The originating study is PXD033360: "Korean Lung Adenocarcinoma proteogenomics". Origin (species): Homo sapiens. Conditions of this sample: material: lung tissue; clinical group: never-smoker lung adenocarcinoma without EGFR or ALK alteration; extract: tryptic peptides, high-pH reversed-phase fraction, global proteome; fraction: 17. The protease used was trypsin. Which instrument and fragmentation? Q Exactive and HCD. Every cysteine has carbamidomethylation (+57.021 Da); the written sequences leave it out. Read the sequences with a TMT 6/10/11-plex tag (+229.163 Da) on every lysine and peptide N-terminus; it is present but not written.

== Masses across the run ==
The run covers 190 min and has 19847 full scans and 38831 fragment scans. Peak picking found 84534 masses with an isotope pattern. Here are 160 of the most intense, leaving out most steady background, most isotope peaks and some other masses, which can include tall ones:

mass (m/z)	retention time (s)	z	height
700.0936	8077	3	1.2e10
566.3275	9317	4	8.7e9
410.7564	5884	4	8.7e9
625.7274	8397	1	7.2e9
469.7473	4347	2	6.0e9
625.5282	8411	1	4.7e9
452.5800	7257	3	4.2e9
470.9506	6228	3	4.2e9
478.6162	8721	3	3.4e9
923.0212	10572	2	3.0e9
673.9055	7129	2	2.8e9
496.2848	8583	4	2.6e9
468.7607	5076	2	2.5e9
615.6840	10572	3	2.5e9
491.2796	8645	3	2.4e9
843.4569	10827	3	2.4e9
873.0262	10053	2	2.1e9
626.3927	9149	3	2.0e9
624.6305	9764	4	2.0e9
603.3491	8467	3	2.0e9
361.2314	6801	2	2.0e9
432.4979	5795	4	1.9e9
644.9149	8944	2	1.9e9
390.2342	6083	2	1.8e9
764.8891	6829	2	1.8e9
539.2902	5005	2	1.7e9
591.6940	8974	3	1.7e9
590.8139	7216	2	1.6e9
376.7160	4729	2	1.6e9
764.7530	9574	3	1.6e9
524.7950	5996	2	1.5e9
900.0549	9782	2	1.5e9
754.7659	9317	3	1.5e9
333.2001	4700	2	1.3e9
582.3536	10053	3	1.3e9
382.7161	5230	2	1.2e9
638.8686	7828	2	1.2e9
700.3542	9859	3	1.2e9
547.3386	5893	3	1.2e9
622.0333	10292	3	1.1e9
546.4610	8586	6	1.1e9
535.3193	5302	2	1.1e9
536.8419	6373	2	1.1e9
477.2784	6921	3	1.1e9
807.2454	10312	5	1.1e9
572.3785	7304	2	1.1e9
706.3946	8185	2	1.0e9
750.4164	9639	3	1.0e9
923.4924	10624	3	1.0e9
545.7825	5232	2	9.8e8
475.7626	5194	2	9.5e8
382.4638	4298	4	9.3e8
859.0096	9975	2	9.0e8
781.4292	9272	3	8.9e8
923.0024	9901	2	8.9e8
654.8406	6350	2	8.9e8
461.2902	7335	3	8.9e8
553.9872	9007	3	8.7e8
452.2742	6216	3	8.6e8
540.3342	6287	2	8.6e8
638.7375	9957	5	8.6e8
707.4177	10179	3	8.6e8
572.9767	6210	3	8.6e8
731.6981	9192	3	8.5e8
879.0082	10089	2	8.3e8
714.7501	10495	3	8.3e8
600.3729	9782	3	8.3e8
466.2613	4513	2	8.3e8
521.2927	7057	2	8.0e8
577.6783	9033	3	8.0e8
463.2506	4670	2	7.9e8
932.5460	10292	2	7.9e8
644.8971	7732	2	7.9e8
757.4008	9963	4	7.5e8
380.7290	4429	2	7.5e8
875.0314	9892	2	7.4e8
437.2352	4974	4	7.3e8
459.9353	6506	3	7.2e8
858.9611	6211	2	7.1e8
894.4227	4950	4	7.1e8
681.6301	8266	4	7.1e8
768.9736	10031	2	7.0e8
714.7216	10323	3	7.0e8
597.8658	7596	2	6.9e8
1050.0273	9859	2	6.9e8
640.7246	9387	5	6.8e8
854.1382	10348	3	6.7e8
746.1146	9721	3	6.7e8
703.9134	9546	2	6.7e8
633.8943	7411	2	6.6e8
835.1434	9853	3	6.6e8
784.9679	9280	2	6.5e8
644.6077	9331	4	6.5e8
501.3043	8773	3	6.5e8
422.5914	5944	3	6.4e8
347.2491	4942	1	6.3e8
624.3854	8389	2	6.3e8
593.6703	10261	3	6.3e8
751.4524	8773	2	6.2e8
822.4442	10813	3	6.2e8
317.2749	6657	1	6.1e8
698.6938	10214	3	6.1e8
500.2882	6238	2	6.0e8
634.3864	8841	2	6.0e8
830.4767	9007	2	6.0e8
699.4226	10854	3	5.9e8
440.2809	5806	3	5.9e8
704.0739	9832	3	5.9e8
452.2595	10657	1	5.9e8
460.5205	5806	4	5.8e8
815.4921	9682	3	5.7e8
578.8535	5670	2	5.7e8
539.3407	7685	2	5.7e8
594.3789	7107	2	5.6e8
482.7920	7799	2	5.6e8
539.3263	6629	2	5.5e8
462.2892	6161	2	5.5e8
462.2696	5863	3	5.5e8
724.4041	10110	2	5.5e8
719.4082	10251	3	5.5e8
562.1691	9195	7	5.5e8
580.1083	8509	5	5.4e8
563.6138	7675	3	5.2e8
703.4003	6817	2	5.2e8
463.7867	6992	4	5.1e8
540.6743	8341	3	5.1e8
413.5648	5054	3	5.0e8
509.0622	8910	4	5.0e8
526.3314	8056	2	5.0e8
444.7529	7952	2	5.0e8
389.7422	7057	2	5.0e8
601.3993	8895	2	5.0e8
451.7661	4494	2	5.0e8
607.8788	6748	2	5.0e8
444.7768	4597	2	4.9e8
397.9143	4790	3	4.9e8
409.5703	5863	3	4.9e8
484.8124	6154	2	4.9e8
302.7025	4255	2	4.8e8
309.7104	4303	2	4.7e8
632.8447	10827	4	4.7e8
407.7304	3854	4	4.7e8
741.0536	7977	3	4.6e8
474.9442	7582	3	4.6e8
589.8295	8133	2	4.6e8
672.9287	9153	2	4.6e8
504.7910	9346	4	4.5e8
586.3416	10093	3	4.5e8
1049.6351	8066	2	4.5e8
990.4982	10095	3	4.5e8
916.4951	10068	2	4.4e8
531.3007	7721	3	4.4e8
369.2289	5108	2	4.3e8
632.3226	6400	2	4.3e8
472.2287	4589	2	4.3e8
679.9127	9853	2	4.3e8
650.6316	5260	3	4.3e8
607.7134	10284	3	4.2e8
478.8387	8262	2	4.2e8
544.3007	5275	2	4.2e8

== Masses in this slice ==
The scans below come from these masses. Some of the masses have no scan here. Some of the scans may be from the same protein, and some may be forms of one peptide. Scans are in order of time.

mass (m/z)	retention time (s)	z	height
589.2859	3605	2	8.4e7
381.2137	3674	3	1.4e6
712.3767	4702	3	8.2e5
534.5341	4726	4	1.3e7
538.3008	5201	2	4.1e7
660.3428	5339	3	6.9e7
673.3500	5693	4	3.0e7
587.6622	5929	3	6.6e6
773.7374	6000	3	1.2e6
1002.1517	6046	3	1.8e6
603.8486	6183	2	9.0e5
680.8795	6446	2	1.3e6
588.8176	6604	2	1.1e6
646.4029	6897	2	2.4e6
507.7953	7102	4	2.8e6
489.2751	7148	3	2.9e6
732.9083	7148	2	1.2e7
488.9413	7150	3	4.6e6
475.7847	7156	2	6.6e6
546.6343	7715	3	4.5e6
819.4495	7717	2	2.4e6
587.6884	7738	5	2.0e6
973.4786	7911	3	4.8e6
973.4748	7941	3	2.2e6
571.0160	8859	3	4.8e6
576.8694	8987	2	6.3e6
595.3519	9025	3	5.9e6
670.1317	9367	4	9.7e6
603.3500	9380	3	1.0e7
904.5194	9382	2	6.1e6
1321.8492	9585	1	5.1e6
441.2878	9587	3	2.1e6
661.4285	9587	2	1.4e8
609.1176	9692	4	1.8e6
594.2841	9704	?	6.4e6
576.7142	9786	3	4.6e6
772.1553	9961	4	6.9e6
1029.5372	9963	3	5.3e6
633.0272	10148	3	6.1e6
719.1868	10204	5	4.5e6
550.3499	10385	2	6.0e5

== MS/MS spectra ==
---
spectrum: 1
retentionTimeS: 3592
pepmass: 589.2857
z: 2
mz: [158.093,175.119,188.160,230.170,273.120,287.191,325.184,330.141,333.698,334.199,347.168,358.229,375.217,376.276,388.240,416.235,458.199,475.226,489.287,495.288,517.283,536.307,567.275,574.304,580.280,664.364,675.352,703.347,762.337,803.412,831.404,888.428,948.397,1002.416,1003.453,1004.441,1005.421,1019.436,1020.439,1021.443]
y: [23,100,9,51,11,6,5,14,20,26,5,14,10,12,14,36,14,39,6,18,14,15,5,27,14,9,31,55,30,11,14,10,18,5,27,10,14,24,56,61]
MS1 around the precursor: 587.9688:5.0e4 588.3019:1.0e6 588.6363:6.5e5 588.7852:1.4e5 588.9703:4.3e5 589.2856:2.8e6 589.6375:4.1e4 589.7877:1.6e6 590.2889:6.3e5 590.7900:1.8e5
Peak labels: 175.119 [y1 +R], 347.168 [y3 +GD], 475.226 [y4 +Q], 762.337 [y7 +TGE], 287.191 [b1 +G], 416.235 [b2 +E], 517.283 [b3 +T], 574.304 [b4 +G], 703.347 [b5 +E], 831.404 [b6 +Q], 888.428 [b7 +G], 1003.453 [b8 +D], 158.093 [y1-NH3], 273.120 [y2-NH3], 330.141 [y3-NH3], 458.199 [y4-NH3], 388.240 [a2], 489.287 [a3], 675.352 [a5], 803.412 [a6], 580.280 [parent-H2O²⁺], 230.170 [whole tag]
Best match: GETGEQGDR
Certainty: 0.99
Alternative assignments: none
Protein: Collagen alpha-1(I) chain (COL1A1, P02452)

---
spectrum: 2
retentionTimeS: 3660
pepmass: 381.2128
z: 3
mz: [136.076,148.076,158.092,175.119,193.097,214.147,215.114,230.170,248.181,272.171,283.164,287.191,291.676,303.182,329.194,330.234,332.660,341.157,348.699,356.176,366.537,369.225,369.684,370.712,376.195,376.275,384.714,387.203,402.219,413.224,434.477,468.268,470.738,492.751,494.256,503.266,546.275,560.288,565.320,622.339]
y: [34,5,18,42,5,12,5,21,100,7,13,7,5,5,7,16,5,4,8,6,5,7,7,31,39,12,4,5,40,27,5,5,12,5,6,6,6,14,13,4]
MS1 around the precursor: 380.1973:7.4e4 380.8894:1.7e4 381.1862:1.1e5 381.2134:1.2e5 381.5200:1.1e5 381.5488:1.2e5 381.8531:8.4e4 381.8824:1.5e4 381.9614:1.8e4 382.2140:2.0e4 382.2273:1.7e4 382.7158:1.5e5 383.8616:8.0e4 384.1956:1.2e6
Peak labels: 175.119 [y1 +R], 272.171 [y2 +P], 329.194 [y3 +G], 291.676 [y5²⁺ +PR], 370.712 [y7²⁺ +TG], 287.191 [b1 +G], 402.219 [b2 +D], 503.266 [b3 +T], 560.288 [b4 +G], 158.092 [y1-NH3], 468.268 [y4-NH3], 565.320 [y5-NH3], 283.164 [y5-NH3²⁺], 622.339 [y6-NH3], 230.170 [whole tag]
Best match: GDTGPRGPR
Certainty: 0.99
Alternative assignments: none
Protein: Collagen alpha-1(I) chain (COL1A1, P02452)

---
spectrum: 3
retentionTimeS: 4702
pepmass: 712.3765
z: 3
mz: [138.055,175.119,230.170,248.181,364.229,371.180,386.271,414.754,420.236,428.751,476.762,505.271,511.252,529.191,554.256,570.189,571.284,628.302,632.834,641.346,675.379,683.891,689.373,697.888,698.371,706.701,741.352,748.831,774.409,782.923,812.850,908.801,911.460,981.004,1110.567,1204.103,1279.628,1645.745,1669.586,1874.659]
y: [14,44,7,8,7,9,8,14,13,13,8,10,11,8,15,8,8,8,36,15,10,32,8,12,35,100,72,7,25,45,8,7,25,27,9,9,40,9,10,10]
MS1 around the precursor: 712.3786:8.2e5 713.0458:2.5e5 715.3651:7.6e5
Peak labels: 175.119 [y1 +R], 571.284 [y5], 628.302 [y6 +G], 741.352 [y7 +P(ox)], 371.180 [y7²⁺], 911.460 [y9 +GL], 1279.628 [y13], 386.271 [b1 +R], 364.229 [b5²⁺], 428.751 [b6²⁺ +E], 641.346 [b11²⁺], 697.888 [b12²⁺ +L], 782.923 [b14²⁺ +P(ox)G], 981.004 [b18²⁺], 554.256 [y5-NH3], 420.236 [b6-NH3²⁺], 476.762 [b7-NH3²⁺], 505.271 [b8-NH3²⁺], 632.834 [b11-NH3²⁺], 689.373 [b12-NH3²⁺], 774.409 [b14-NH3²⁺], 706.701 [parent-NH3³⁺], 230.170 [whole tag]
Best match: RGARGEP(ox)GPTGLP(ox)GPP(ox)GER
Certainty: 0.65
Alternative assignments: none
Protein: Collagen alpha-1(I) chain (COL1A1, P02452), if the peptide is right

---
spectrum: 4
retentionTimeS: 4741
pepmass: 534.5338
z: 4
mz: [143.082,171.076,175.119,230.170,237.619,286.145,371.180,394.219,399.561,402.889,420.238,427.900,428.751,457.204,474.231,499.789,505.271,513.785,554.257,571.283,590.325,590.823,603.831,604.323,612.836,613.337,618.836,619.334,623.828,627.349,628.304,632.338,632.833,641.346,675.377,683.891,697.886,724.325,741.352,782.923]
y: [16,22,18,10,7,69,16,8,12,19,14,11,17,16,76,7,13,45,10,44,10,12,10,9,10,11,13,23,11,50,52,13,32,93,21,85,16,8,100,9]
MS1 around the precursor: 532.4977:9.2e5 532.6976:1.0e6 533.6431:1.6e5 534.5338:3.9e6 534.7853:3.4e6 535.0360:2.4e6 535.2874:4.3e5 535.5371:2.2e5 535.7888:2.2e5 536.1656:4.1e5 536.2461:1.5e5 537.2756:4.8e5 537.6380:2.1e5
Peak labels: 175.119 [y1 +R], 474.231 [y4 +P(ox)GE], 237.619 [y4²⁺], 571.283 [y5 +P], 286.145 [y5²⁺], 628.304 [y6 +G], 741.352 [y7 +P(ox)], 371.180 [y7²⁺], 428.751 [b6²⁺], 513.785 [b8²⁺ +P(ox)G], 612.836 [b10²⁺ +PT], 641.346 [b11²⁺ +G], 427.900 [b11³⁺], 697.886 [b12²⁺ +L], 782.923 [b14²⁺ +P(ox)G], 457.204 [y4-NH3], 554.257 [y5-NH3], 724.325 [y7-NH3], 420.238 [b6-NH3²⁺], 505.271 [b8-NH3²⁺], 603.831 [b10-H2O²⁺], 604.323 [b10-NH3²⁺], 632.338 [b11-H2O²⁺], 632.833 [b11-NH3²⁺], 143.082 [internal P(ox)G-CO], 171.076 [internal P(ox)G], 230.170 [whole tag], 613.337 [b10²⁺+i]
Best match: RGARGEP(ox)GPTGLP(ox)GPP(ox)GER
Certainty: 0.70
Alternative assignments: none
Protein: Collagen alpha-1(I) chain (COL1A1, P02452), if the peptide is right

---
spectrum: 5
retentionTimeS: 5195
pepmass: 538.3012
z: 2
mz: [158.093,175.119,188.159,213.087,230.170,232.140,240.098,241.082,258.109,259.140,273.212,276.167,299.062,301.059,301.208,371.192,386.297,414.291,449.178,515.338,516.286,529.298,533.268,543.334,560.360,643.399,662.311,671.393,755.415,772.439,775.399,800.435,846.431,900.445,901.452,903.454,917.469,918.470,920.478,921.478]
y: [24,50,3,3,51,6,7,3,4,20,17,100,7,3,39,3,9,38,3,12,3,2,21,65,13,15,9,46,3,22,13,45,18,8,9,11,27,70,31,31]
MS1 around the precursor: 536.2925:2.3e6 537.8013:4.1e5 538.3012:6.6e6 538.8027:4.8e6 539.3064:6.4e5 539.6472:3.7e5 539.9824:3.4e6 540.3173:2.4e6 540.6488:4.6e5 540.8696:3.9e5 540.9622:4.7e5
Peak labels: 175.119 [y1 +R], 276.167 [y2 +T], 533.268 [y4 +QE], 662.311 [y5 +E], 775.399 [y6 +L], 301.208 [b1 +A], 414.291 [b2 +L], 543.334 [b3 +E], 671.393 [b4 +Q], 800.435 [b5 +E], 158.093 [y1-NH3], 259.140 [y2-NH3], 273.212 [a1], 386.297 [a2], 515.338 [a3], 643.399 [a4], 772.439 [a5], 529.298 [parent-H2O²⁺], 240.098 [internal EQ-H2O], 258.109 [internal EQ], 371.192 [internal LEQ], 230.170 [whole tag]
Best match: ALEQETR
Certainty: 0.99
Alternative assignments: none
Protein: Periplakin (PPL, O60437)

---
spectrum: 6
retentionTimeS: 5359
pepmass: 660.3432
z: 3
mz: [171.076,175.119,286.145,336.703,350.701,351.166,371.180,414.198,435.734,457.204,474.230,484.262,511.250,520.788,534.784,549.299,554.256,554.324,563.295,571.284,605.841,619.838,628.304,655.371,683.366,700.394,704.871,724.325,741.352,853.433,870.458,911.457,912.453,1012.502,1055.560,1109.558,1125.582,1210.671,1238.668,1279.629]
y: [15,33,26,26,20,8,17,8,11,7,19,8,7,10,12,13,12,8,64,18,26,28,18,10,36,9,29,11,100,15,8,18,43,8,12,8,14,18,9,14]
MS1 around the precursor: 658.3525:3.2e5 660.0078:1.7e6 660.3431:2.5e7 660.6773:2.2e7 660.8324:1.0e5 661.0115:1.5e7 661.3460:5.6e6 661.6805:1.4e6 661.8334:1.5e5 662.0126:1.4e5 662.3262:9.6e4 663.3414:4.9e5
Peak labels: 175.119 [y1 +R], 474.230 [y4 +P(ox)GE], 571.284 [y5 +P], 286.145 [y5²⁺], 628.304 [y6 +G], 741.352 [y7 +P(ox)], 371.180 [y7²⁺], 911.457 [y9 +GL], 1012.502 [y10 +T], 1109.558 [y11 +P], 1279.629 [y13 +P(ox)G], 700.394 [b5], 350.701 [b5²⁺], 870.458 [b7 +P(ox)G], 435.734 [b7²⁺], 484.262 [b8²⁺ +P], 534.784 [b9²⁺ +T], 1125.582 [b10 +G], 563.295 [b10²⁺], 1238.668 [b11 +L], 619.838 [b11²⁺], 704.871 [b13²⁺ +P(ox)G], 457.204 [y4-NH3], 554.256 [y5-NH3], 724.325 [y7-NH3], 554.324 [b4-NH3], 683.366 [b5-NH3], 853.433 [b7-NH3], 1210.671 [a11], 171.076 [internal P(ox)G]
Best match: GARGEP(ox)GPTGLP(ox)GPP(ox)GER
Certainty: 0.75
Alternative assignments: none
Protein: Collagen alpha-1(I) chain (COL1A1, P02452), if the peptide is right

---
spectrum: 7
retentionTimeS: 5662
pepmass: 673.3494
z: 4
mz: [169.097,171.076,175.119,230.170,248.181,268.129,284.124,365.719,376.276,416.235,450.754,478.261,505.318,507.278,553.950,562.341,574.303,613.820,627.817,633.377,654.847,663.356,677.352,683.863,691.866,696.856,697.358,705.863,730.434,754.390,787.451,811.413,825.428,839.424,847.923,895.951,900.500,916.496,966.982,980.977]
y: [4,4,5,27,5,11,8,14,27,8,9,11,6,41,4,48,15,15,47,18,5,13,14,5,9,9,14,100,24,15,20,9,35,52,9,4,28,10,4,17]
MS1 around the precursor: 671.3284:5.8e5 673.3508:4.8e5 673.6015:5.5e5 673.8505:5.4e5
Peak labels: 376.276 [y1 +K], 505.318 [y2 +E], 562.341 [y3 +G], 633.377 [y4 +A], 730.434 [y5 +P], 365.719 [y5²⁺], 787.451 [y6 +G], 900.500 [y7 +P(ox)], 450.754 [y7²⁺], 507.278 [y8²⁺ +P(ox)], 416.235 [b2 +GE], 574.303 [b4 +TG], 478.261 [b8²⁺], 627.817 [b11²⁺ +P(ox)GE], 677.352 [b12²⁺ +V], 705.863 [b13²⁺ +G], 754.390 [b14²⁺ +P], 839.424 [b16²⁺ +P(ox)G], 895.951 [b17²⁺ +P(ox)], 980.977 [b19²⁺ +P(ox)G], 696.856 [b13-H2O²⁺], 169.097 [internal PA], 171.076 [internal P(ox)G], 268.129 [internal GPP(ox)], 284.124 [internal P(ox)GP(ox)], 230.170 [whole tag], 697.358 [b13-H2O²⁺+i]
Best match: GETGPAGRP(ox)GEVGPP(ox)GP(ox)P(ox)GPAGEK
Certainty: 0.70
Alternative assignments: none
Protein: Collagen alpha-1(I) chain (COL1A1, P02452), if the peptide is right

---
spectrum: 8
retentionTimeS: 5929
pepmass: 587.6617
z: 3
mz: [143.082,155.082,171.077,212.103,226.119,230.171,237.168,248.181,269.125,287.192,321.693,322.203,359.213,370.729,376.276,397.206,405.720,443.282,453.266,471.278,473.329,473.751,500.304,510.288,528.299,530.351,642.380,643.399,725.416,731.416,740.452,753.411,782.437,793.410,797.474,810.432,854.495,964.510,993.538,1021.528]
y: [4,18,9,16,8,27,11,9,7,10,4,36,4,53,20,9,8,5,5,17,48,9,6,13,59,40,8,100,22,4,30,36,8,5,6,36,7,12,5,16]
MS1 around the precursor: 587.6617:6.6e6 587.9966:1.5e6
Peak labels: 376.276 [y1 +K], 473.329 [y2 +P], 237.168 [y2²⁺], 530.351 [y3 +G], 643.399 [y4 +P(ox)], 322.203 [y4²⁺], 740.452 [y5 +P], 370.729 [y5²⁺], 797.474 [y6 +G], 854.495 [y7 +G], 287.192 [b1 +G], 471.278 [b3 +PS], 528.299 [b4 +G], 753.411 [b6 +PQ], 810.432 [b7 +G], 964.510 [b9 +PG], 1021.528 [b10 +G], 453.266 [b3-H2O], 510.288 [b4-H2O], 793.410 [b7-NH3], 443.282 [a3], 500.304 [a4], 725.416 [a6], 782.437 [a7], 993.538 [a10], 143.082 [internal P(ox)G-CO], 155.082 [internal GP], 171.077 [internal P(ox)G], 212.103 [internal GPG], 226.119 [internal PQ], 269.125 [internal GPGG], 230.171 [whole tag]
Best match: GPSGPQGPGGPP(ox)GPK
Certainty: 0.90
Alternative assignments: none
Protein: Collagen alpha-1(I) chain (COL1A1, P02452)

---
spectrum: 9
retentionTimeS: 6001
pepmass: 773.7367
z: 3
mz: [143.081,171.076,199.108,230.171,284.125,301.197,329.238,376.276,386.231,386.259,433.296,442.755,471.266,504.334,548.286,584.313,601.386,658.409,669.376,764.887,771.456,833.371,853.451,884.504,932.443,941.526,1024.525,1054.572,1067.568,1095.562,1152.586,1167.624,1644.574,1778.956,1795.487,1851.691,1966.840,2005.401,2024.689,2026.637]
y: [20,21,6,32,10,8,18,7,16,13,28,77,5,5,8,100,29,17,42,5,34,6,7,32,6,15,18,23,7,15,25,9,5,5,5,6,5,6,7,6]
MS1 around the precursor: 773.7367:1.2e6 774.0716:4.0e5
Peak labels: 376.276 [y1 +K], 433.296 [y2 +G], 504.334 [y3 +A], 601.386 [y4 +P], 301.197 [y4²⁺], 658.409 [y5 +G], 771.456 [y6 +P(ox)], 386.231 [y6²⁺], 884.504 [y7 +P(ox)], 442.755 [y7²⁺], 941.526 [y8 +G], 471.266 [y8²⁺], 1054.572 [y9 +P(ox)], 1167.624 [y10 +P(ox)], 584.313 [y10²⁺], 329.238 [b1 +V], 386.259 [b2 +G], 669.376 [b5 +P(ox)P(ox)G], 1024.525 [b9], 1095.562 [b10 +A], 1152.586 [b11 +G], 1067.568 [a10], 143.081 [internal GP(ox)-CO], 171.076 [internal GP(ox)], 284.125 [internal GP(ox)P(ox)], 230.171 [whole tag]
Best match: VGP(ox)P(ox)GPSGNAGP(ox)P(ox)GP(ox)P(ox)GPAGK
Certainty: 0.75
Alternative assignments: none
Protein: Collagen alpha-1(I) chain (COL1A1, P02452), if the peptide is right

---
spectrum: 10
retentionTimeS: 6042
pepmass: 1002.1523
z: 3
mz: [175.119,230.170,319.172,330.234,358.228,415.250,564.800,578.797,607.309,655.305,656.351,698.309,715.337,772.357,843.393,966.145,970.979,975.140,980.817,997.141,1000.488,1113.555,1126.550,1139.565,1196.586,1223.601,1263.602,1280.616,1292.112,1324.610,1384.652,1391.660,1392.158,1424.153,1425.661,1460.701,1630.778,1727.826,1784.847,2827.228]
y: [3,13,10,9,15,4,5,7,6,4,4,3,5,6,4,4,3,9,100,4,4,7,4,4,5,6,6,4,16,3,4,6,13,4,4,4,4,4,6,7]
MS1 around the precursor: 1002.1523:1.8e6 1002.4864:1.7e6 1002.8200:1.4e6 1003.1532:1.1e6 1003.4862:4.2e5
Peak labels: 175.119 [y1 +R], 319.172 [y3 +SG], 715.337 [y7], 772.357 [y8 +G], 843.393 [y9 +A], 1126.550 [y12 +P(ox)GL], 1223.601 [y13 +P], 1280.616 [y14 +G], 358.228 [b1 +Q], 415.250 [b2 +G], 656.351 [b5 +PSG], 1000.488 [b9], 578.797 [b10²⁺ +R], 607.309 [b11²⁺ +G], 698.309 [y7-NH3], 1263.602 [y14-NH3], 1630.778 [y18-CH4SO], 1727.826 [y19-CH4SO], 1784.847 [y20-CH4SO], 1139.565 [b10-NH3], 1196.586 [b11-NH3], 330.234 [a1], 980.817 [parent-CH4SO³⁺], 230.170 [whole tag]
Best match: QGPSGASGERGPP(ox)GPM(ox)GPP(ox)GLAGPP(ox)GESGR
Certainty: 0.20
Alternative assignments: QGPSGASGERGPP(ox)GP(ox)MGPP(ox)GLAGPP(ox)GESGR - 0.05; QGPSGASGERGP(ox)P(ox)GPMGPP(ox)GLAGPP(ox)GESGR - 0.05
These differ only in where the modification sits.
Protein: Collagen alpha-1(I) chain (COL1A1, P02452), if the peptide is right

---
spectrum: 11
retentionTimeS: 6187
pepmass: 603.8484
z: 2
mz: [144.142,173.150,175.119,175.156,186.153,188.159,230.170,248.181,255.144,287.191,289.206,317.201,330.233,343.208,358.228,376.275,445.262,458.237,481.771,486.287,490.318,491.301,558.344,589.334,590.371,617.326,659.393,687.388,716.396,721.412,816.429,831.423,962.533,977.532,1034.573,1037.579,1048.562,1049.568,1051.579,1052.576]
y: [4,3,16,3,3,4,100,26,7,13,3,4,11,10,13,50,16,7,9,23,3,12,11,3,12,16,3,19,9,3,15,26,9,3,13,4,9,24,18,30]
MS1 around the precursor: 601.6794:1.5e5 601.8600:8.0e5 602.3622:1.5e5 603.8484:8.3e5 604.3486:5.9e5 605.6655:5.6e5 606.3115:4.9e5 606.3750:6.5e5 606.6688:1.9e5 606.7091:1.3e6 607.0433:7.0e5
Peak labels: 376.275 [y1 +K], 491.301 [y2 +D], 590.371 [y3 +V], 721.412 [y4 +M], 287.191 [b1 +G], 358.228 [b2 +A], 486.287 [b3 +Q], 617.326 [b4 +M], 716.396 [b5 +V], 831.423 [b6 +D], 330.233 [a2], 589.334 [a4], 230.170 [whole tag]
Best match: GAQMVDK
Certainty: 0.99
Alternative assignments: none
Protein: Pleckstrin homology domain-containing family O member 2 (PLEKHO2, Q8TD55)

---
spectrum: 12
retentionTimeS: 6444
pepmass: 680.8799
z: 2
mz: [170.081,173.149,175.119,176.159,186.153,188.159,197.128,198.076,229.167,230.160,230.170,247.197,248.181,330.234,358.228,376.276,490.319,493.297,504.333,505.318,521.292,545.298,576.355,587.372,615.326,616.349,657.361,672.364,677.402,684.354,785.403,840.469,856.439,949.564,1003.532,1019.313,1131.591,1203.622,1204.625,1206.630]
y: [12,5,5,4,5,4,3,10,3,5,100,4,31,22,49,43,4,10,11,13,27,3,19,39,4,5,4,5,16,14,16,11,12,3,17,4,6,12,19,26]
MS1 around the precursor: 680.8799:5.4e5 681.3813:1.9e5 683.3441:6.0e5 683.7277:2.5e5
Peak labels: 376.276 [y1 +K], 505.318 [y2 +E], 576.355 [y3 +A], 677.402 [y4 +T], 840.469 [y5 +Y], 1003.532 [y6 +Y], 358.228 [b1 +Q], 521.292 [b2 +Y], 684.354 [b3 +Y], 785.403 [b4 +T], 856.439 [b5 +A], 330.234 [a1], 493.297 [a2], 672.364 [parent-NH3²⁺], 230.170 [whole tag]
Best match: QYYTAEK
Certainty: 0.99
Alternative assignments: none
Protein: SWI/SNF-related matrix-associated actin-dependent regulator of chromatin subfamily A containing DEAD/H box 1 (SMARCAD1, Q9H4L7)

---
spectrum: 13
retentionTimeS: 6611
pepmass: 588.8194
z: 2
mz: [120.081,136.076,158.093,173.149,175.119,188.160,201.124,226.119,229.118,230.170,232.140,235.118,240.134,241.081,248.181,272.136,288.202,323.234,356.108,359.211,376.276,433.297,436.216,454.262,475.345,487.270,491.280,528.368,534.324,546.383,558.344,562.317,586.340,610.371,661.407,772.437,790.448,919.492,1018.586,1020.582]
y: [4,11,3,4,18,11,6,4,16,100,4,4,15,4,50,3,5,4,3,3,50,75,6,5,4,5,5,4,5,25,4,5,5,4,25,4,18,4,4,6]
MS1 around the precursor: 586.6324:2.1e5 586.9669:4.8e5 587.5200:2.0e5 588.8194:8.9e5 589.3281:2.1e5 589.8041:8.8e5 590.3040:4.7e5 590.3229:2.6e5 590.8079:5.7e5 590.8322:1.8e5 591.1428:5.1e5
Peak labels: -
Best match: unassigned

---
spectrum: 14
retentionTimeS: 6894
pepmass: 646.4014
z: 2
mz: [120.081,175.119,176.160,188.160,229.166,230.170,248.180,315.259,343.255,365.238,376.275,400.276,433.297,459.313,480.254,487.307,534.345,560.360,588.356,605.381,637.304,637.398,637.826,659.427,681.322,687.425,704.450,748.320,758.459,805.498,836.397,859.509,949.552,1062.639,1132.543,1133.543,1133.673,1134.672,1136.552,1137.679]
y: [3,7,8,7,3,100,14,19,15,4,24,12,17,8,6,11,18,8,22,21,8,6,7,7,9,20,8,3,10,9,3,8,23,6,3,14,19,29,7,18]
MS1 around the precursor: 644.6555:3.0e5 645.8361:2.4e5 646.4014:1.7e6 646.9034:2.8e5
Peak labels: 376.275 [y1 +K], 433.297 [y2 +G], 534.345 [y3 +T], 605.381 [y4 +A], 704.450 [y5 +V], 805.498 [y6 +T], 949.552 [y8 +GS], 343.255 [b1 +L], 400.276 [b2 +G], 487.307 [b3 +S], 588.356 [b4 +T], 687.425 [b5 +V], 758.459 [b6 +A], 859.509 [b7 +T], 315.259 [a1], 459.313 [a3], 560.360 [a4], 659.427 [a5], 637.398 [parent-H2O²⁺], 230.170 [whole tag]
Best match: LGSTVATGK
Certainty: 0.99
Alternative assignments: none
Protein: U3 small nucleolar RNA-associated protein 4 homolog (UTP4, Q969X6)

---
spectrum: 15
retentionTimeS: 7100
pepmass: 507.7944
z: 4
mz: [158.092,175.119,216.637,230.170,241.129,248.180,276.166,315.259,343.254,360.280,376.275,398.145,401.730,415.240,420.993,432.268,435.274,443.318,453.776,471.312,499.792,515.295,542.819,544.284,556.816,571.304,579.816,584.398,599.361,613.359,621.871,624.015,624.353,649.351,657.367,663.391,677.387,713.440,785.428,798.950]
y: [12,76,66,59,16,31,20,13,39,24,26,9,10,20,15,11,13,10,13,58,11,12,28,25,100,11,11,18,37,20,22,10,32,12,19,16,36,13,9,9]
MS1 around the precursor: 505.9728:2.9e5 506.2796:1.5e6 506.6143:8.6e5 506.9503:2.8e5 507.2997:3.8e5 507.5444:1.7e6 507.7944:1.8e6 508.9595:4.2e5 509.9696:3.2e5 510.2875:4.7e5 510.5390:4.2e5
Peak labels: 175.119 [y1 +R], 432.268 [y3 +TR], 216.637 [y3²⁺], 401.730 [y6²⁺ +QLE], 515.295 [y8²⁺ +NL], 579.816 [y9²⁺ +Q(deam)], 343.254 [b1 +L], 471.312 [b2 +Q], 584.398 [b3 +L], 713.440 [b4 +E], 435.274 [b5²⁺ +R], 499.792 [b6²⁺ +Q(deam)], 556.816 [b7²⁺ +N], 613.359 [b8²⁺ +L], 677.387 [b9²⁺ +Q], 158.092 [y1-NH3], 415.240 [y3-NH3], 544.284 [y4-NH3], 657.367 [y5-NH3], 785.428 [y6-NH3], 571.304 [y9-NH3²⁺], 649.351 [y10-NH3²⁺], 315.259 [a1], 443.318 [a2], 230.170 [whole tag]
Best match: LQLERQ(deam)NLQLETRR with an M+1 precursor
Certainty: 0.70
Alternative assignments: LQLERQN(deam)LQLETRR with an M+1 precursor - 0.20
Protein: Periplakin (PPL, O60437)

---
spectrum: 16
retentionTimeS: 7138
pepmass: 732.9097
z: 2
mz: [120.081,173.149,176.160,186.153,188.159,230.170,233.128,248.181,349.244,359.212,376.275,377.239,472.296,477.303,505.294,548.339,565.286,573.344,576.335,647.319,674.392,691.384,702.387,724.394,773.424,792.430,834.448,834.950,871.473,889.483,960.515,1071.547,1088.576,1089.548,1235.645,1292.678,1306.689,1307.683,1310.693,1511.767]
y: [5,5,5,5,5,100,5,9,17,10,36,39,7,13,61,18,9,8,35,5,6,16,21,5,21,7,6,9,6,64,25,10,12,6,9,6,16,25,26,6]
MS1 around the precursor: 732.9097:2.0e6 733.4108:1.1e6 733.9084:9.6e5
Peak labels: 376.275 [y1 +K], 691.384 [y4 +GEE], 792.430 [y5 +T], 889.483 [y6 +P], 1088.576 [y8 +QA], 377.239 [b1 +F], 505.294 [b2 +Q], 576.335 [b3 +A], 1089.548 [b8], 871.473 [y6-H2O], 349.244 [a1], 477.303 [a2], 548.339 [a3], 724.394 [parent-NH3²⁺], 120.081 [imm(F)], 230.170 [whole tag]
Best match: FQAPTGEEK
Certainty: 0.99
Alternative assignments: none
Protein: Pleckstrin homology domain-containing family O member 2 (PLEKHO2, Q8TD55)

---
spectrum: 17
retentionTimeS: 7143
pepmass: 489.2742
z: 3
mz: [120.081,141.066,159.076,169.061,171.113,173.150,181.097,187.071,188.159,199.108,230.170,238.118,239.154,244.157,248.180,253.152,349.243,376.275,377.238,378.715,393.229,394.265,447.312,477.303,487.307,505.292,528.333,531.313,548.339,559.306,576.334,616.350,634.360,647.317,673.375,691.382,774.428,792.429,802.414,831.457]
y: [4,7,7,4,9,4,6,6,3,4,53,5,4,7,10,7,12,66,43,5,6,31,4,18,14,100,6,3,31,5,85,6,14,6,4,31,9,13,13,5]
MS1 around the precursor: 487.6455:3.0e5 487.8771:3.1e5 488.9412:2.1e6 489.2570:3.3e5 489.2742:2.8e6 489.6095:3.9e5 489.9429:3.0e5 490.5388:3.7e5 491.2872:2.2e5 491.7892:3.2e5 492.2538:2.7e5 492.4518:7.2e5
Peak labels: 376.275 [y1 +K], 634.360 [y3 +EE], 691.382 [y4 +G], 792.429 [y5 +T], 377.238 [b1 +F], 505.292 [b2 +Q], 576.334 [b3 +A], 774.428 [b5 +PT], 831.457 [b6 +G], 487.307 [y2-H2O], 244.157 [y2-H2O²⁺], 616.350 [y3-H2O], 673.375 [y4-H2O], 559.306 [b3-NH3], 349.243 [a1], 477.303 [a2], 548.339 [a3], 141.066 [internal TG-H2O], 159.076 [internal TG], 169.061 [internal GE-H2O], 171.113 [internal PT-CO], 181.097 [internal PT-H2O], 187.071 [internal GE], 199.108 [internal PT], 120.081 [imm(F)], 230.170 [whole tag]
Best match: FQAPTGEEK with an M+1 precursor
Certainty: 0.99
Alternative assignments: none
Protein: Pleckstrin homology domain-containing family O member 2 (PLEKHO2, Q8TD55)

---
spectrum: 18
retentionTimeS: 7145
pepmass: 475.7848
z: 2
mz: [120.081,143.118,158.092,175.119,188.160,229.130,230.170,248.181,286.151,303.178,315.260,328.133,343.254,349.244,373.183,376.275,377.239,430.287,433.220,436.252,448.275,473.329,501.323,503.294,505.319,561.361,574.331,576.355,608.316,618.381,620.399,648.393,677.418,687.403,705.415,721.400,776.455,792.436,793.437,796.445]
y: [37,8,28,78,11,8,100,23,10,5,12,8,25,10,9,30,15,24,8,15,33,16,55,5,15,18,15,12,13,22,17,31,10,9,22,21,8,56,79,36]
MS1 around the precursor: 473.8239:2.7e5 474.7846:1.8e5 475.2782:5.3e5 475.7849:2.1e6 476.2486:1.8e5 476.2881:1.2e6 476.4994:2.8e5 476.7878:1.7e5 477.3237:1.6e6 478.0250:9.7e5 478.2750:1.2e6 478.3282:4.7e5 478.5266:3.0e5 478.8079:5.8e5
Peak labels: 175.119 [y1 +R], 503.294 [y5], 574.331 [y6 +A], 377.239 [b1 +F], 448.275 [b2 +A], 561.361 [b3 +I], 618.381 [b4 +G], 705.415 [b5 +S], 776.455 [b6 +A], 158.092 [y1-NH3], 229.130 [y2-NH3], 373.183 [y4-NH3], 687.403 [b5-H2O], 349.244 [a1], 677.418 [a5], 120.081 [imm(F)], 230.170 [whole tag]
Best match: FAIGSAR
Certainty: 0.99
Alternative assignments: none
Protein: Serine/threonine-protein kinase Chk2 (CHEK2, O96017)

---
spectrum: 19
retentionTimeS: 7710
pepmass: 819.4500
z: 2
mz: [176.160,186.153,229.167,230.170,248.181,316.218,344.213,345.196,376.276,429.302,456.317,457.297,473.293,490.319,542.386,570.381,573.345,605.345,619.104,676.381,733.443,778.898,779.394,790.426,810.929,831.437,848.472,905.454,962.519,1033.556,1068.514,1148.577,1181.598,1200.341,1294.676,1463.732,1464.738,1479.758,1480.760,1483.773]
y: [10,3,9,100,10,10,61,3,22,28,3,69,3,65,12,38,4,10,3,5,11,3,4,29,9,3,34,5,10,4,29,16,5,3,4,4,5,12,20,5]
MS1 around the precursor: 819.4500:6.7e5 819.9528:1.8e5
Peak labels: 376.276 [y1 +K], 490.319 [y2 +N], 605.345 [y3 +D], 676.381 [y4 +A], 790.426 [y5 +N], 905.454 [y6 +D], 1068.514 [y7 +Y], 1181.598 [y8 +I], 1294.676 [y9 +L], 344.213 [b1 +N], 457.297 [b2 +L], 570.381 [b3 +I], 733.443 [b4 +Y], 848.472 [b5 +D], 962.519 [b6 +N], 1033.556 [b7 +A], 1148.577 [b8 +D], 473.293 [y2-NH3], 831.437 [b5-NH3], 316.218 [a1], 429.302 [a2], 542.386 [a3], 810.929 [parent-NH3²⁺], 230.170 [whole tag]
Best match: NLIYDNADNK
Certainty: 0.99
Alternative assignments: none
Protein: Plakophilin-3 (PKP3, Q9Y446)

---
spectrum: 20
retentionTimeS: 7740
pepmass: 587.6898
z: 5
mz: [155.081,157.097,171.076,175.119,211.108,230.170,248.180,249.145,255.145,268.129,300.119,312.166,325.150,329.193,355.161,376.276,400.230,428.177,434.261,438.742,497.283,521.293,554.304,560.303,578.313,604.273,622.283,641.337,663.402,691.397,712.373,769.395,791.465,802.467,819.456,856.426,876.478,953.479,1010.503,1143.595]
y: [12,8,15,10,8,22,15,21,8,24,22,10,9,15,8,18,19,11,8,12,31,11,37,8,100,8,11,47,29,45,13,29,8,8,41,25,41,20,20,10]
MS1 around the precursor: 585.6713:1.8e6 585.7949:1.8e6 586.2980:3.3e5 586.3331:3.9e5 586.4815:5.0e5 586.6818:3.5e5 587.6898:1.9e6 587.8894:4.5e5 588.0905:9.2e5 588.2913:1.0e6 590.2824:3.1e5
Peak labels: 175.119 [y1 +R], 329.193 [y3 +GP], 400.230 [y4 +A], 497.283 [y5 +P], 249.145 [y5²⁺], 554.304 [y6 +G], 641.337 [y7 +S], 712.373 [y8 +A], 769.395 [y9 +G], 856.426 [y10 +S], 953.479 [y11 +P], 1010.503 [y12 +G], 434.261 [b2 +GF], 521.293 [b3 +S], 578.313 [b4 +G], 691.397 [b5 +L], 819.456 [b6 +Q], 876.478 [b7 +G], 1143.595 [b10 +PP(ox)G], 255.145 [y2-NH3], 312.166 [y3-NH3], 560.303 [b4-H2O], 663.402 [a5], 791.465 [a6], 155.081 [internal GP], 171.076 [internal P(ox)G], 211.108 [internal PP(ox)], 268.129 [internal GPP(ox)], 300.119 [internal P(ox)GE], 325.150 [internal GPP(ox)G], 355.161 [internal PP(ox)GS], 428.177 [internal P(ox)GEQ], 230.170 [whole tag]
Best match: GFSGLQGPP(ox)GPP(ox)GSP(ox)GEQGPSGASGPAGPR
Certainty: 0.60
Alternative assignments: none
Protein: Collagen alpha-1(I) chain (COL1A1, P02452), if the peptide is right

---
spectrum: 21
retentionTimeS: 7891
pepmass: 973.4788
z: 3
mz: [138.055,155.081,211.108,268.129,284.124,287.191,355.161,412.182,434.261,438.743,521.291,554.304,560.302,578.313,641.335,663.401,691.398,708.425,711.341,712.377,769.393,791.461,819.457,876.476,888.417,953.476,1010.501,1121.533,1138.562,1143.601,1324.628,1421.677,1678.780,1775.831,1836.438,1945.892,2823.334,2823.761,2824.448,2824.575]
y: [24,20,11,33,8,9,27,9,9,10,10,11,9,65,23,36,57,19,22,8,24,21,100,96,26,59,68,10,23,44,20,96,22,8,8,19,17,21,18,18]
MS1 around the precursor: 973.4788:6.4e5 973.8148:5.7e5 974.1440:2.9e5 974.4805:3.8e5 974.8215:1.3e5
Peak labels: 554.304 [y6], 641.335 [y7 +S], 712.377 [y8 +A], 769.393 [y9 +G], 953.476 [y11 +PS], 1010.501 [y12 +G], 1138.562 [y13 +Q], 1324.628 [y15 +GE], 1421.677 [y16 +P], 711.341 [y16²⁺], 1678.780 [y19 +P(ox)GS], 1775.831 [y20 +P], 888.417 [y20²⁺], 1945.892 [y22 +P(ox)G], 287.191 [b1 +G], 434.261 [b2 +F], 521.291 [b3 +S], 578.313 [b4 +G], 691.398 [b5 +L], 819.457 [b6 +Q], 876.476 [b7 +G], 1143.601 [b10 +PP(ox)G], 1121.533 [y13-NH3], 560.302 [b4-H2O], 663.401 [a5], 791.461 [a6], 155.081 [internal GP], 211.108 [internal PP(ox)], 268.129 [internal GPP(ox)], 284.124 [internal PGE], 355.161 [internal PP(ox)GS], 412.182 [internal PGEQ]
Best match: GFSGLQGPP(ox)GPP(ox)GSPGEQGPSGASGPAGPR
Certainty: 0.70
Alternative assignments: none
Protein: Collagen alpha-1(I) chain (COL1A1, P02452), if the peptide is right

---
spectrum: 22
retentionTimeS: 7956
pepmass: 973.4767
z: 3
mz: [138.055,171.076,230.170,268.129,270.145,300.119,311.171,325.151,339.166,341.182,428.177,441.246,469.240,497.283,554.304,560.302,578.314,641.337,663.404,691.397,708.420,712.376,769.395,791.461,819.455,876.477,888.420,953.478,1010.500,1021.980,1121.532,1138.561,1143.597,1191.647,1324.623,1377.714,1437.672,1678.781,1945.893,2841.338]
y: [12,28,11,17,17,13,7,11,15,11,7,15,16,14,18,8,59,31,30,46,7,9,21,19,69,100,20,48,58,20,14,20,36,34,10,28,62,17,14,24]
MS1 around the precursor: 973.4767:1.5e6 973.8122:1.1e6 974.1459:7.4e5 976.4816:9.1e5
Peak labels: 497.283 [y5], 554.304 [y6 +G], 641.337 [y7 +S], 712.376 [y8 +A], 769.395 [y9 +G], 953.478 [y11 +PS], 1010.500 [y12 +G], 1138.561 [y13 +Q], 1324.623 [y15 +GE], 1437.672 [y16 +P(ox)], 1678.781 [y19 +PGS], 888.420 [y20²⁺ +P], 1945.893 [y22 +P(ox)G], 1021.980 [y23²⁺ +P], 578.314 [b4], 691.397 [b5 +L], 819.455 [b6 +Q], 876.477 [b7 +G], 1143.597 [b10 +PP(ox)G], 1121.532 [y13-NH3], 560.302 [b4-H2O], 663.404 [a5], 791.461 [a6], 171.076 [internal P(ox)G], 268.129 [internal GPP(ox)], 300.119 [internal P(ox)GE], 325.151 [internal GPP(ox)G], 339.166 [internal PPGS], 428.177 [internal P(ox)GEQ], 230.170 [whole tag]
Best match: GFSGLQGPP(ox)GPPGSP(ox)GEQGPSGASGPAGPR
Certainty: 0.65
Alternative assignments: none
Protein: Collagen alpha-1(I) chain (COL1A1, P02452), if the peptide is right

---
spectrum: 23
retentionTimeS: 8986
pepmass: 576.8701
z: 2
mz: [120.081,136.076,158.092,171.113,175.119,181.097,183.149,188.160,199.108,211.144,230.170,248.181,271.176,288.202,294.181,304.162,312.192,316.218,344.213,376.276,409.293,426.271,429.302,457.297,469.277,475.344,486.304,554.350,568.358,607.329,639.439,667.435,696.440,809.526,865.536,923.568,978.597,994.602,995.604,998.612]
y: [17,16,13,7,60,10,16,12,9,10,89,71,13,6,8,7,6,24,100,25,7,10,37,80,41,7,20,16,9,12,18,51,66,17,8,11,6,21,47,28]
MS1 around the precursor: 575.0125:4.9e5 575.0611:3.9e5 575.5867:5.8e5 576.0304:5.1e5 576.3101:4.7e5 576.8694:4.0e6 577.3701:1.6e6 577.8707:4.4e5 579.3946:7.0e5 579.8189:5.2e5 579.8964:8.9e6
Peak labels: 175.119 [y1 +R], 288.202 [y2 +L], 486.304 [y4 +PT], 696.440 [y6 +PI], 809.526 [y7 +I], 344.213 [b1 +N], 457.297 [b2 +I], 554.350 [b3 +P], 667.435 [b4 +I], 865.536 [b6 +PT], 158.092 [y1-NH3], 271.176 [y2-NH3], 469.277 [y4-NH3], 316.218 [a1], 429.302 [a2], 639.439 [a4], 568.358 [parent-NH3²⁺], 171.113 [internal PT-CO], 181.097 [internal PT-H2O], 183.149 [internal IP-CO], 199.108 [internal PT], 211.144 [internal IP], 294.181 [internal IPT-H2O], 312.192 [internal IPT], 230.170 [whole tag]
Best match: NIPIPTLR
Certainty: 0.99
Alternative assignments: none
Protein: Tropomodulin-2 (TMOD2, Q9NZR1)

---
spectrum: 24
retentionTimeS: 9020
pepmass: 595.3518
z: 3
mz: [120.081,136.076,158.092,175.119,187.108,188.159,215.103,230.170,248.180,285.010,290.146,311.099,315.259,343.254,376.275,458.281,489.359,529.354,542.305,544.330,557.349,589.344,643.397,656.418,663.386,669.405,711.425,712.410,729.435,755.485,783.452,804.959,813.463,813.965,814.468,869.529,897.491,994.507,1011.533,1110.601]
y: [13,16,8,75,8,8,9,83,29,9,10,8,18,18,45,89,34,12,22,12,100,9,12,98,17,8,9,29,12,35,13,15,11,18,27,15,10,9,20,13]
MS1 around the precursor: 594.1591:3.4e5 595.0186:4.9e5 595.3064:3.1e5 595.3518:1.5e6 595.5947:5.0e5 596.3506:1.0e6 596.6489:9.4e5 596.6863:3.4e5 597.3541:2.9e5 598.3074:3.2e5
Peak labels: 175.119 [y1 +R], 290.146 [y2 +D], 729.435 [y6], 663.386 [y12²⁺], 343.254 [b1 +I], 458.281 [b2 +D], 557.349 [b3 +V], 656.418 [b4 +V], 755.485 [b5 +V], 869.529 [b6 +N], 158.092 [y1-NH3], 542.305 [y4-NH3], 711.425 [y6-H2O], 712.410 [y6-NH3], 783.452 [y7-NH3], 897.491 [y8-NH3], 1011.533 [y9-NH3], 1110.601 [y10-NH3], 315.259 [a1], 529.354 [a3], 589.344 [parent-NH3³⁺], 187.108 [internal DV-CO], 215.103 [internal DV], 230.170 [whole tag]
Best match: IDVVVNNAGILRDR with an M+1 precursor
Certainty: 0.99
Alternative assignments: none
Protein: Peroxisomal multifunctional enzyme type 2 (HSD17B4, P51659)

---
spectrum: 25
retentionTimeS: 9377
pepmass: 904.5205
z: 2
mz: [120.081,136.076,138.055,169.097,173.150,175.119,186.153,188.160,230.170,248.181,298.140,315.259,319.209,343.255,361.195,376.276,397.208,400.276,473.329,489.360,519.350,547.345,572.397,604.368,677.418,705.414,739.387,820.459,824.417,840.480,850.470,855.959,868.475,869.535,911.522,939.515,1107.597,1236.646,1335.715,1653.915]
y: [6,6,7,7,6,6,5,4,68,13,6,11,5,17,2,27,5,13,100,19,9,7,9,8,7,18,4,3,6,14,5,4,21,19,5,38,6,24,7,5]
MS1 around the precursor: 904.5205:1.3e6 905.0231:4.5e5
Peak labels: 376.276 [y1 +K], 473.329 [y2 +P], 572.397 [y3 +V], 869.535 [y6 +PAE], 343.255 [b1 +L], 400.276 [b2 +G], 547.345 [b3 +F], 604.368 [b4 +G], 705.414 [b5 +T], 868.475 [b6 +Y], 939.515 [b7 +A], 1107.597 [b9 +PA], 1236.646 [b10 +E], 1335.715 [b11 +V], 850.470 [b6-H2O], 315.259 [a1], 519.350 [a3], 677.418 [a5], 840.480 [a6], 911.522 [a7], 169.097 [internal AP], 298.140 [internal PAE], 397.208 [internal PAEV], 120.081 [imm(F)], 136.076 [imm(Y)], 230.170 [whole tag]
Best match: LGFGTYAPAEVPK
Certainty: 0.99
Alternative assignments: none
Protein: Aldo-keto reductase family 1 member C1 (AKR1C1, Q04828) (or a close relative)

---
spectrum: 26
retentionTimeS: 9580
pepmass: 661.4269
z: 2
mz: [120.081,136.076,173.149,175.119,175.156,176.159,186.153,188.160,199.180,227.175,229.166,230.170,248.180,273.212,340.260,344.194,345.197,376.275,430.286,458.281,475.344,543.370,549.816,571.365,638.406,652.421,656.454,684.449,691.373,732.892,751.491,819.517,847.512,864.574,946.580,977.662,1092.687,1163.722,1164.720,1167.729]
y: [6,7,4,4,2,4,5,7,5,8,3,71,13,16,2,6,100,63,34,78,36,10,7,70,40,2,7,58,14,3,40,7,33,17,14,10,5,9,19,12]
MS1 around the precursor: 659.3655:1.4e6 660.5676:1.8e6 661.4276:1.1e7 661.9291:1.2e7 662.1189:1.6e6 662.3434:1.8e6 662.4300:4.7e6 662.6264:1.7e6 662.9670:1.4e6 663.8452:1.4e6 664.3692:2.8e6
Peak labels: 376.275 [y1 +K], 475.344 [y2 +V], 638.406 [y3 +Y], 751.491 [y4 +L], 864.574 [y5 +I], 977.662 [y6 +I], 345.197 [b1 +D], 458.281 [b2 +I], 571.365 [b3 +I], 684.449 [b4 +L], 847.512 [b5 +Y], 946.580 [b6 +V], 430.286 [a2], 543.370 [a3], 656.454 [a4], 819.517 [a5], 652.421 [parent-H2O²⁺], 199.180 [internal II-CO], 227.175 [internal II], 340.260 [internal IIL], 136.076 [imm(Y)], 230.170 [whole tag]
Best match: DIILYVK
Certainty: 0.99
Alternative assignments: none
Protein: eIF5-mimic protein 2 (BZW1, Q7L1Q6)

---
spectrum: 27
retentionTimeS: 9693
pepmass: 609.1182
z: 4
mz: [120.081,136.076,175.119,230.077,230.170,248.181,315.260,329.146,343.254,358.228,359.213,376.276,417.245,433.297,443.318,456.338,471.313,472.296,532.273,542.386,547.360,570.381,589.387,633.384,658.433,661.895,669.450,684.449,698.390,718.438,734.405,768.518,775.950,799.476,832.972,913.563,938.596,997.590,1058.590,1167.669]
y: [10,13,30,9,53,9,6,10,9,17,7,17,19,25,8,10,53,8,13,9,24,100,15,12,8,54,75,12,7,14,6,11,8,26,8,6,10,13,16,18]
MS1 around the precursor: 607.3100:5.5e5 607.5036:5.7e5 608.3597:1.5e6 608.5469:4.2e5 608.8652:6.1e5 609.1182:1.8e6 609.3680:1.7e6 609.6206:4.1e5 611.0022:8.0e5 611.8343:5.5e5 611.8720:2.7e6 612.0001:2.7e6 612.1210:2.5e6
Peak labels: 376.276 [y1 +K], 433.297 [y2 +G], 589.387 [y4 +GV], 547.360 [y6²⁺ +FK], 633.384 [y8²⁺ +GD], 661.895 [y9²⁺ +G], 718.438 [y10²⁺ +L], 775.950 [y11²⁺ +D], 832.972 [y12²⁺ +N], 358.228 [b2 +GA], 471.313 [b3 +L], 570.381 [b4 +V], 669.450 [b5 +V], 768.518 [b6 +V], 997.590 [b8 +ND], 443.318 [a3], 542.386 [a4], 230.077 [internal ND], 329.146 [internal VND], 120.081 [imm(F)], 230.170 [whole tag]
Best match: GALVVVNDLGGDFKGVGK with an M+1 precursor
Certainty: 0.99
Alternative assignments: none
Protein: Peroxisomal multifunctional enzyme type 2 (HSD17B4, P51659)

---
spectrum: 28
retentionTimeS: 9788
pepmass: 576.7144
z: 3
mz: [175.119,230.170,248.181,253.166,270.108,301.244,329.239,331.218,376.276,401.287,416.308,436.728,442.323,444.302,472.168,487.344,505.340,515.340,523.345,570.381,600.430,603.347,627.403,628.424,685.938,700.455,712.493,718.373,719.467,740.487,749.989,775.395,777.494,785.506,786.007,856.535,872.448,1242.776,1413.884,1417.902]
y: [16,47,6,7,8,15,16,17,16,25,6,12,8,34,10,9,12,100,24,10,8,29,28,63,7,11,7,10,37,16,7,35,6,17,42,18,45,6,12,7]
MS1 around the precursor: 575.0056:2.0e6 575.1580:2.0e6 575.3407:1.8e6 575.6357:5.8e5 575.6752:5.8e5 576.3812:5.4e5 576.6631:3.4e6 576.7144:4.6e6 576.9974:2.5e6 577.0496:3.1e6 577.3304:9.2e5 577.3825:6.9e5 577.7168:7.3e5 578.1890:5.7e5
Peak labels: 376.276 [y1 +K], 523.345 [y2 +F], 719.467 [y4 +PV], 700.455 [y10²⁺], 329.239 [b1 +V], 442.323 [b2 +L], 570.381 [b3 +Q], 627.403 [b4 +G], 740.487 [b5 +L], 505.340 [b7²⁺ +LR], 301.244 [a1], 712.493 [a5], 230.170 [whole tag]
Best match: VLQGLLRPVFK
Certainty: 0.99
Alternative assignments: none
Protein: Mucin-16 (MUC16, Q8WXI7)

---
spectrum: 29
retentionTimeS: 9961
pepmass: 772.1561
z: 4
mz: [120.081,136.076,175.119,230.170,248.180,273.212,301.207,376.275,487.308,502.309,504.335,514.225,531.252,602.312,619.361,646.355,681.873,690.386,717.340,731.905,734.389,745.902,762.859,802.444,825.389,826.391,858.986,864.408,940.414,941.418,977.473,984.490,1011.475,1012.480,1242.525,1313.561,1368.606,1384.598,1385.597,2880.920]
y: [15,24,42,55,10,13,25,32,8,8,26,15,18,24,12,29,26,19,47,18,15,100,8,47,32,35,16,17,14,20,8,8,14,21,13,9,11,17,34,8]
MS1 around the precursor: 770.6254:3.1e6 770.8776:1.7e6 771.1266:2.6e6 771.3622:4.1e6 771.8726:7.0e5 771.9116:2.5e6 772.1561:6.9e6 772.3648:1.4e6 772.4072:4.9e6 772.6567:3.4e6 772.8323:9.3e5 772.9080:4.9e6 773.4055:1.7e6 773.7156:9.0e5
Peak labels: 376.275 [y1 +K], 504.335 [y2 +Q], 619.361 [y3 +D], 734.389 [y4 +D], 977.473 [y6 +NE], 502.309 [b6²⁺], 646.355 [b8²⁺ +CQ], 681.873 [b9²⁺ +A], 745.902 [b10²⁺ +Q], 802.444 [b11²⁺ +L], 858.986 [b12²⁺ +L], 487.308 [y2-NH3], 136.076 [imm(Y)], 230.170 [whole tag]
Best match: DRYLLLCQAQLLVYENEDDQK with an M+1 precursor
Certainty: 0.98
Alternative assignments: none
Protein: Pleckstrin homology domain-containing family O member 2 (PLEKHO2, Q8TD55)

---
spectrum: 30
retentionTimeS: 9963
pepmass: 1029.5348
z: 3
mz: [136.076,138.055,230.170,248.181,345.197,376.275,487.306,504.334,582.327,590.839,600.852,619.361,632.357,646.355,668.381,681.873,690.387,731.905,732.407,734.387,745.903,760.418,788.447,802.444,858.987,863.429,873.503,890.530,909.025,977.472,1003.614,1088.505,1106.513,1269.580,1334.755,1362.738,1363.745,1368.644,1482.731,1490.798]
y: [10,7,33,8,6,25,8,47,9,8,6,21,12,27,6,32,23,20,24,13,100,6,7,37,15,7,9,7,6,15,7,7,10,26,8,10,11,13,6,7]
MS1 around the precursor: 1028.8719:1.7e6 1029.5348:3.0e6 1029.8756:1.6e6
Peak labels: 376.275 [y1 +K], 504.334 [y2 +Q], 619.361 [y3 +D], 734.387 [y4 +D], 863.429 [y5 +E], 977.472 [y6 +N], 1106.513 [y7 +E], 1269.580 [y8 +Y], 1368.644 [y9 +V], 345.197 [b1 +D], 890.530 [b5], 1003.614 [b6 +L], 582.327 [b7²⁺ +C], 646.355 [b8²⁺ +Q], 1362.738 [b9 +A], 681.873 [b9²⁺], 1490.798 [b10 +Q], 745.903 [b10²⁺], 802.444 [b11²⁺ +L], 858.987 [b12²⁺ +L], 487.306 [y2-NH3], 1088.505 [y7-H2O], 760.418 [b4-NH3], 873.503 [b5-NH3], 136.076 [imm(Y)], 230.170 [whole tag], 1363.745 [b9+i]
Best match: DRYLLLCQAQLLVYENEDDQK with an M+2 precursor
Certainty: 0.90
Alternative assignments: none
Protein: Pleckstrin homology domain-containing family O member 2 (PLEKHO2, Q8TD55)

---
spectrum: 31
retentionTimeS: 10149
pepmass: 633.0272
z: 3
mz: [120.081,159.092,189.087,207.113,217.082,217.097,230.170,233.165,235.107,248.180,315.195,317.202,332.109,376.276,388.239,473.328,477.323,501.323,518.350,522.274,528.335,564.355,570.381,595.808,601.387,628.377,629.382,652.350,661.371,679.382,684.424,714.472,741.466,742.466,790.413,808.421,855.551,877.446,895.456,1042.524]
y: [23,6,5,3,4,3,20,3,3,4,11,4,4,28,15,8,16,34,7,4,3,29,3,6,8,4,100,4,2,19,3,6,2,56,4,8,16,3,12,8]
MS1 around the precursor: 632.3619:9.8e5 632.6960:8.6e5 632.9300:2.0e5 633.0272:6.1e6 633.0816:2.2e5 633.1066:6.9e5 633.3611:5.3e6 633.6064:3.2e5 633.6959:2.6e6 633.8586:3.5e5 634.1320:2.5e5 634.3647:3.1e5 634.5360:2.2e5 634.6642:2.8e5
Peak labels: 376.276 [y1 +K], 477.323 [y2 +T], 564.355 [y3 +S], 679.382 [y4 +D], 808.421 [y5 +E], 895.456 [y6 +S], 1042.524 [y7 +F], 317.202 [b1 +S], 388.239 [b2 +A], 501.323 [b3 +L], 629.382 [b4 +Q], 742.466 [b5 +I], 855.551 [b6 +L], 661.371 [y4-H2O], 790.413 [y5-H2O], 877.446 [y6-H2O], 473.328 [a3], 601.387 [a4], 714.472 [a5], 189.087 [internal ST], 207.113 [internal FS-CO], 217.082 [internal SE], 217.097 [internal FS-H2O], 235.107 [internal FS], 332.109 [internal SED], 120.081 [imm(F)], 230.170 [whole tag]
Best match: SALQILFSEDSTK
Certainty: 0.99
Alternative assignments: none
Protein: U3 small nucleolar RNA-associated protein 4 homolog (UTP4, Q969X6)

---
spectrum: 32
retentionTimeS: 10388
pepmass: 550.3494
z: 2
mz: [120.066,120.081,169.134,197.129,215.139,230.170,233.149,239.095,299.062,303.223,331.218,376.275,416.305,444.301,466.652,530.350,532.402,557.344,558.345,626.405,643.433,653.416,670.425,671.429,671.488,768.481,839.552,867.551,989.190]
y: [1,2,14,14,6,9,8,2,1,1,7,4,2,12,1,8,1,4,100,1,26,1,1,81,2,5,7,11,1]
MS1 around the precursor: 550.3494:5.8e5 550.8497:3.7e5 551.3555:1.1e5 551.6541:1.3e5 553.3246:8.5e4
Peak labels: 120.066 [y1 +T], 233.149 [y2 +L], 331.218 [b1 +T], 444.301 [b2 +L], 558.345 [b3 +N], 671.429 [b4 +I], 768.481 [b5 +P], 867.551 [b6 +V], 215.139 [y2-H2O], 653.416 [b4-H2O], 303.223 [a1], 416.305 [a2], 530.350 [a3], 643.433 [a4], 839.552 [a6], 169.134 [internal PV-CO], 197.129 [internal PV], 230.170 [whole tag]
Best match: TLNIPVLT
Certainty: 0.99
Alternative assignments: none
Protein: Lysosome membrane protein 2 (SCARB2, Q14108)

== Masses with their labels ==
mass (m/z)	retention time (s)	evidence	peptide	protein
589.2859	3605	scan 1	GETGEQGDR	COL1A1
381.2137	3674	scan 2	GDTGPRGPR	COL1A1
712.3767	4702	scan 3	RGARGEP(ox)GPTGLP(ox)GPP(ox)GER (uncertain)	COL1A1, if the peptide is right
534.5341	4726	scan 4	RGARGEP(ox)GPTGLP(ox)GPP(ox)GER (uncertain)	COL1A1, if the peptide is right
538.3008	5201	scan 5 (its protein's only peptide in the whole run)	ALEQETR	PPL (rests on one peptide)
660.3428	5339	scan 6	GARGEP(ox)GPTGLP(ox)GPP(ox)GER (uncertain)	COL1A1, if the peptide is right
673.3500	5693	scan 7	GETGPAGRP(ox)GEVGPP(ox)GP(ox)P(ox)GPAGEK (uncertain)	COL1A1, if the peptide is right
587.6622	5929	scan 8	GPSGPQGPGGPP(ox)GPK	COL1A1
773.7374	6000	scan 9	VGP(ox)P(ox)GPSGNAGP(ox)P(ox)GP(ox)P(ox)GPAGK (uncertain)	COL1A1, if the peptide is right
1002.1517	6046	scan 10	QGPSGASGERGPP(ox)GPM(ox)GPP(ox)GLAGPP(ox)GESGR (only a guess)	COL1A1, if the peptide is right
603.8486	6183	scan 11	GAQMVDK	PLEKHO2
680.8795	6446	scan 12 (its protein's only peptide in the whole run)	QYYTAEK	SMARCAD1 (rests on one peptide)
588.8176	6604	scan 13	no label	-
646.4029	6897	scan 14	LGSTVATGK	UTP4
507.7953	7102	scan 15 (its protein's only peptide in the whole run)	LQLERQ(deam)NLQLETRR with an M+1 precursor (uncertain)	PPL (rests on one peptide)
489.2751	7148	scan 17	FQAPTGEEK with an M+1 precursor	PLEKHO2
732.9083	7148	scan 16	FQAPTGEEK	PLEKHO2
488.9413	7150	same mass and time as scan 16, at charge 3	FQAPTGEEK	PLEKHO2
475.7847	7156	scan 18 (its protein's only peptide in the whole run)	FAIGSAR	CHEK2 (rests on one peptide)
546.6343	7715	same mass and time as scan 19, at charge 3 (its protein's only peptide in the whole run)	NLIYDNADNK	PKP3 (rests on one peptide)
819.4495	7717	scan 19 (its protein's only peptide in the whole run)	NLIYDNADNK	PKP3 (rests on one peptide)
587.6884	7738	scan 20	GFSGLQGPP(ox)GPP(ox)GSP(ox)GEQGPSGASGPAGPR (uncertain)	COL1A1, if the peptide is right
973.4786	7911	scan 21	GFSGLQGPP(ox)GPP(ox)GSPGEQGPSGASGPAGPR (uncertain)	COL1A1, if the peptide is right
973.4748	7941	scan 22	GFSGLQGPP(ox)GPPGSP(ox)GEQGPSGASGPAGPR (uncertain)	COL1A1, if the peptide is right
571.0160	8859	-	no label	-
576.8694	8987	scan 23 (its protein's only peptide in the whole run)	NIPIPTLR	TMOD2 (rests on one peptide)
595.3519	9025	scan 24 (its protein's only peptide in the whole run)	IDVVVNNAGILRDR with an M+1 precursor	HSD17B4 (rests on one peptide)
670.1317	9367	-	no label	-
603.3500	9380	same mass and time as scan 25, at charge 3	LGFGTYAPAEVPK	AKR1C1 (or a close relative)
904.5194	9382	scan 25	LGFGTYAPAEVPK	AKR1C1 (or a close relative)
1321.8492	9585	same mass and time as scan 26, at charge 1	DIILYVK	BZW1
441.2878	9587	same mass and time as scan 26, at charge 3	DIILYVK	BZW1
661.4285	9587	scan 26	DIILYVK	BZW1
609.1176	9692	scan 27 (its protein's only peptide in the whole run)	GALVVVNDLGGDFKGVGK with an M+1 precursor	HSD17B4 (rests on one peptide)
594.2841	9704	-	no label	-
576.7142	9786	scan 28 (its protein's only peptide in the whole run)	VLQGLLRPVFK	MUC16 (rests on one peptide)
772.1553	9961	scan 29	DRYLLLCQAQLLVYENEDDQK with an M+1 precursor	PLEKHO2
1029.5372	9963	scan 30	DRYLLLCQAQLLVYENEDDQK with an M+2 precursor	PLEKHO2
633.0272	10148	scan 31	SALQILFSEDSTK	UTP4
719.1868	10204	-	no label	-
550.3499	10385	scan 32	TLNIPVLT	SCARB2

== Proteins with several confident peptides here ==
- Scans 1, 2 and 8: 3 peptides of Collagen alpha-1(I) chain (COL1A1, P02452). These scans cover residues 115-123, 416-430 and 1097-1105 of its 1464 residues. Scans 3, 4, 6, 7, 9, 10, 20, 21 and 22 may belong here too.
- Scans 5 and 15: 2 peptides of Periplakin (PPL, O60437). These scans cover residues 980-986 and 1568-1581 of its 1756 residues.
- Scans 11, 16, 17, 29 and 30: 3 peptides of Pleckstrin homology domain-containing family O member 2 (PLEKHO2, Q8TD55). These scans cover residues 15-21, 38-58 and 99-107 of its 490 residues.
- Scans 14 and 31: 2 peptides of U3 small nucleolar RNA-associated protein 4 homolog (UTP4, Q969X6). These scans cover residues 360-368 and 439-451 of its 686 residues.
- Scans 24 and 27: 2 peptides of Peroxisomal multifunctional enzyme type 2 (HSD17B4, P51659). These scans cover residues 33-50 and 93-106 of its 736 residues.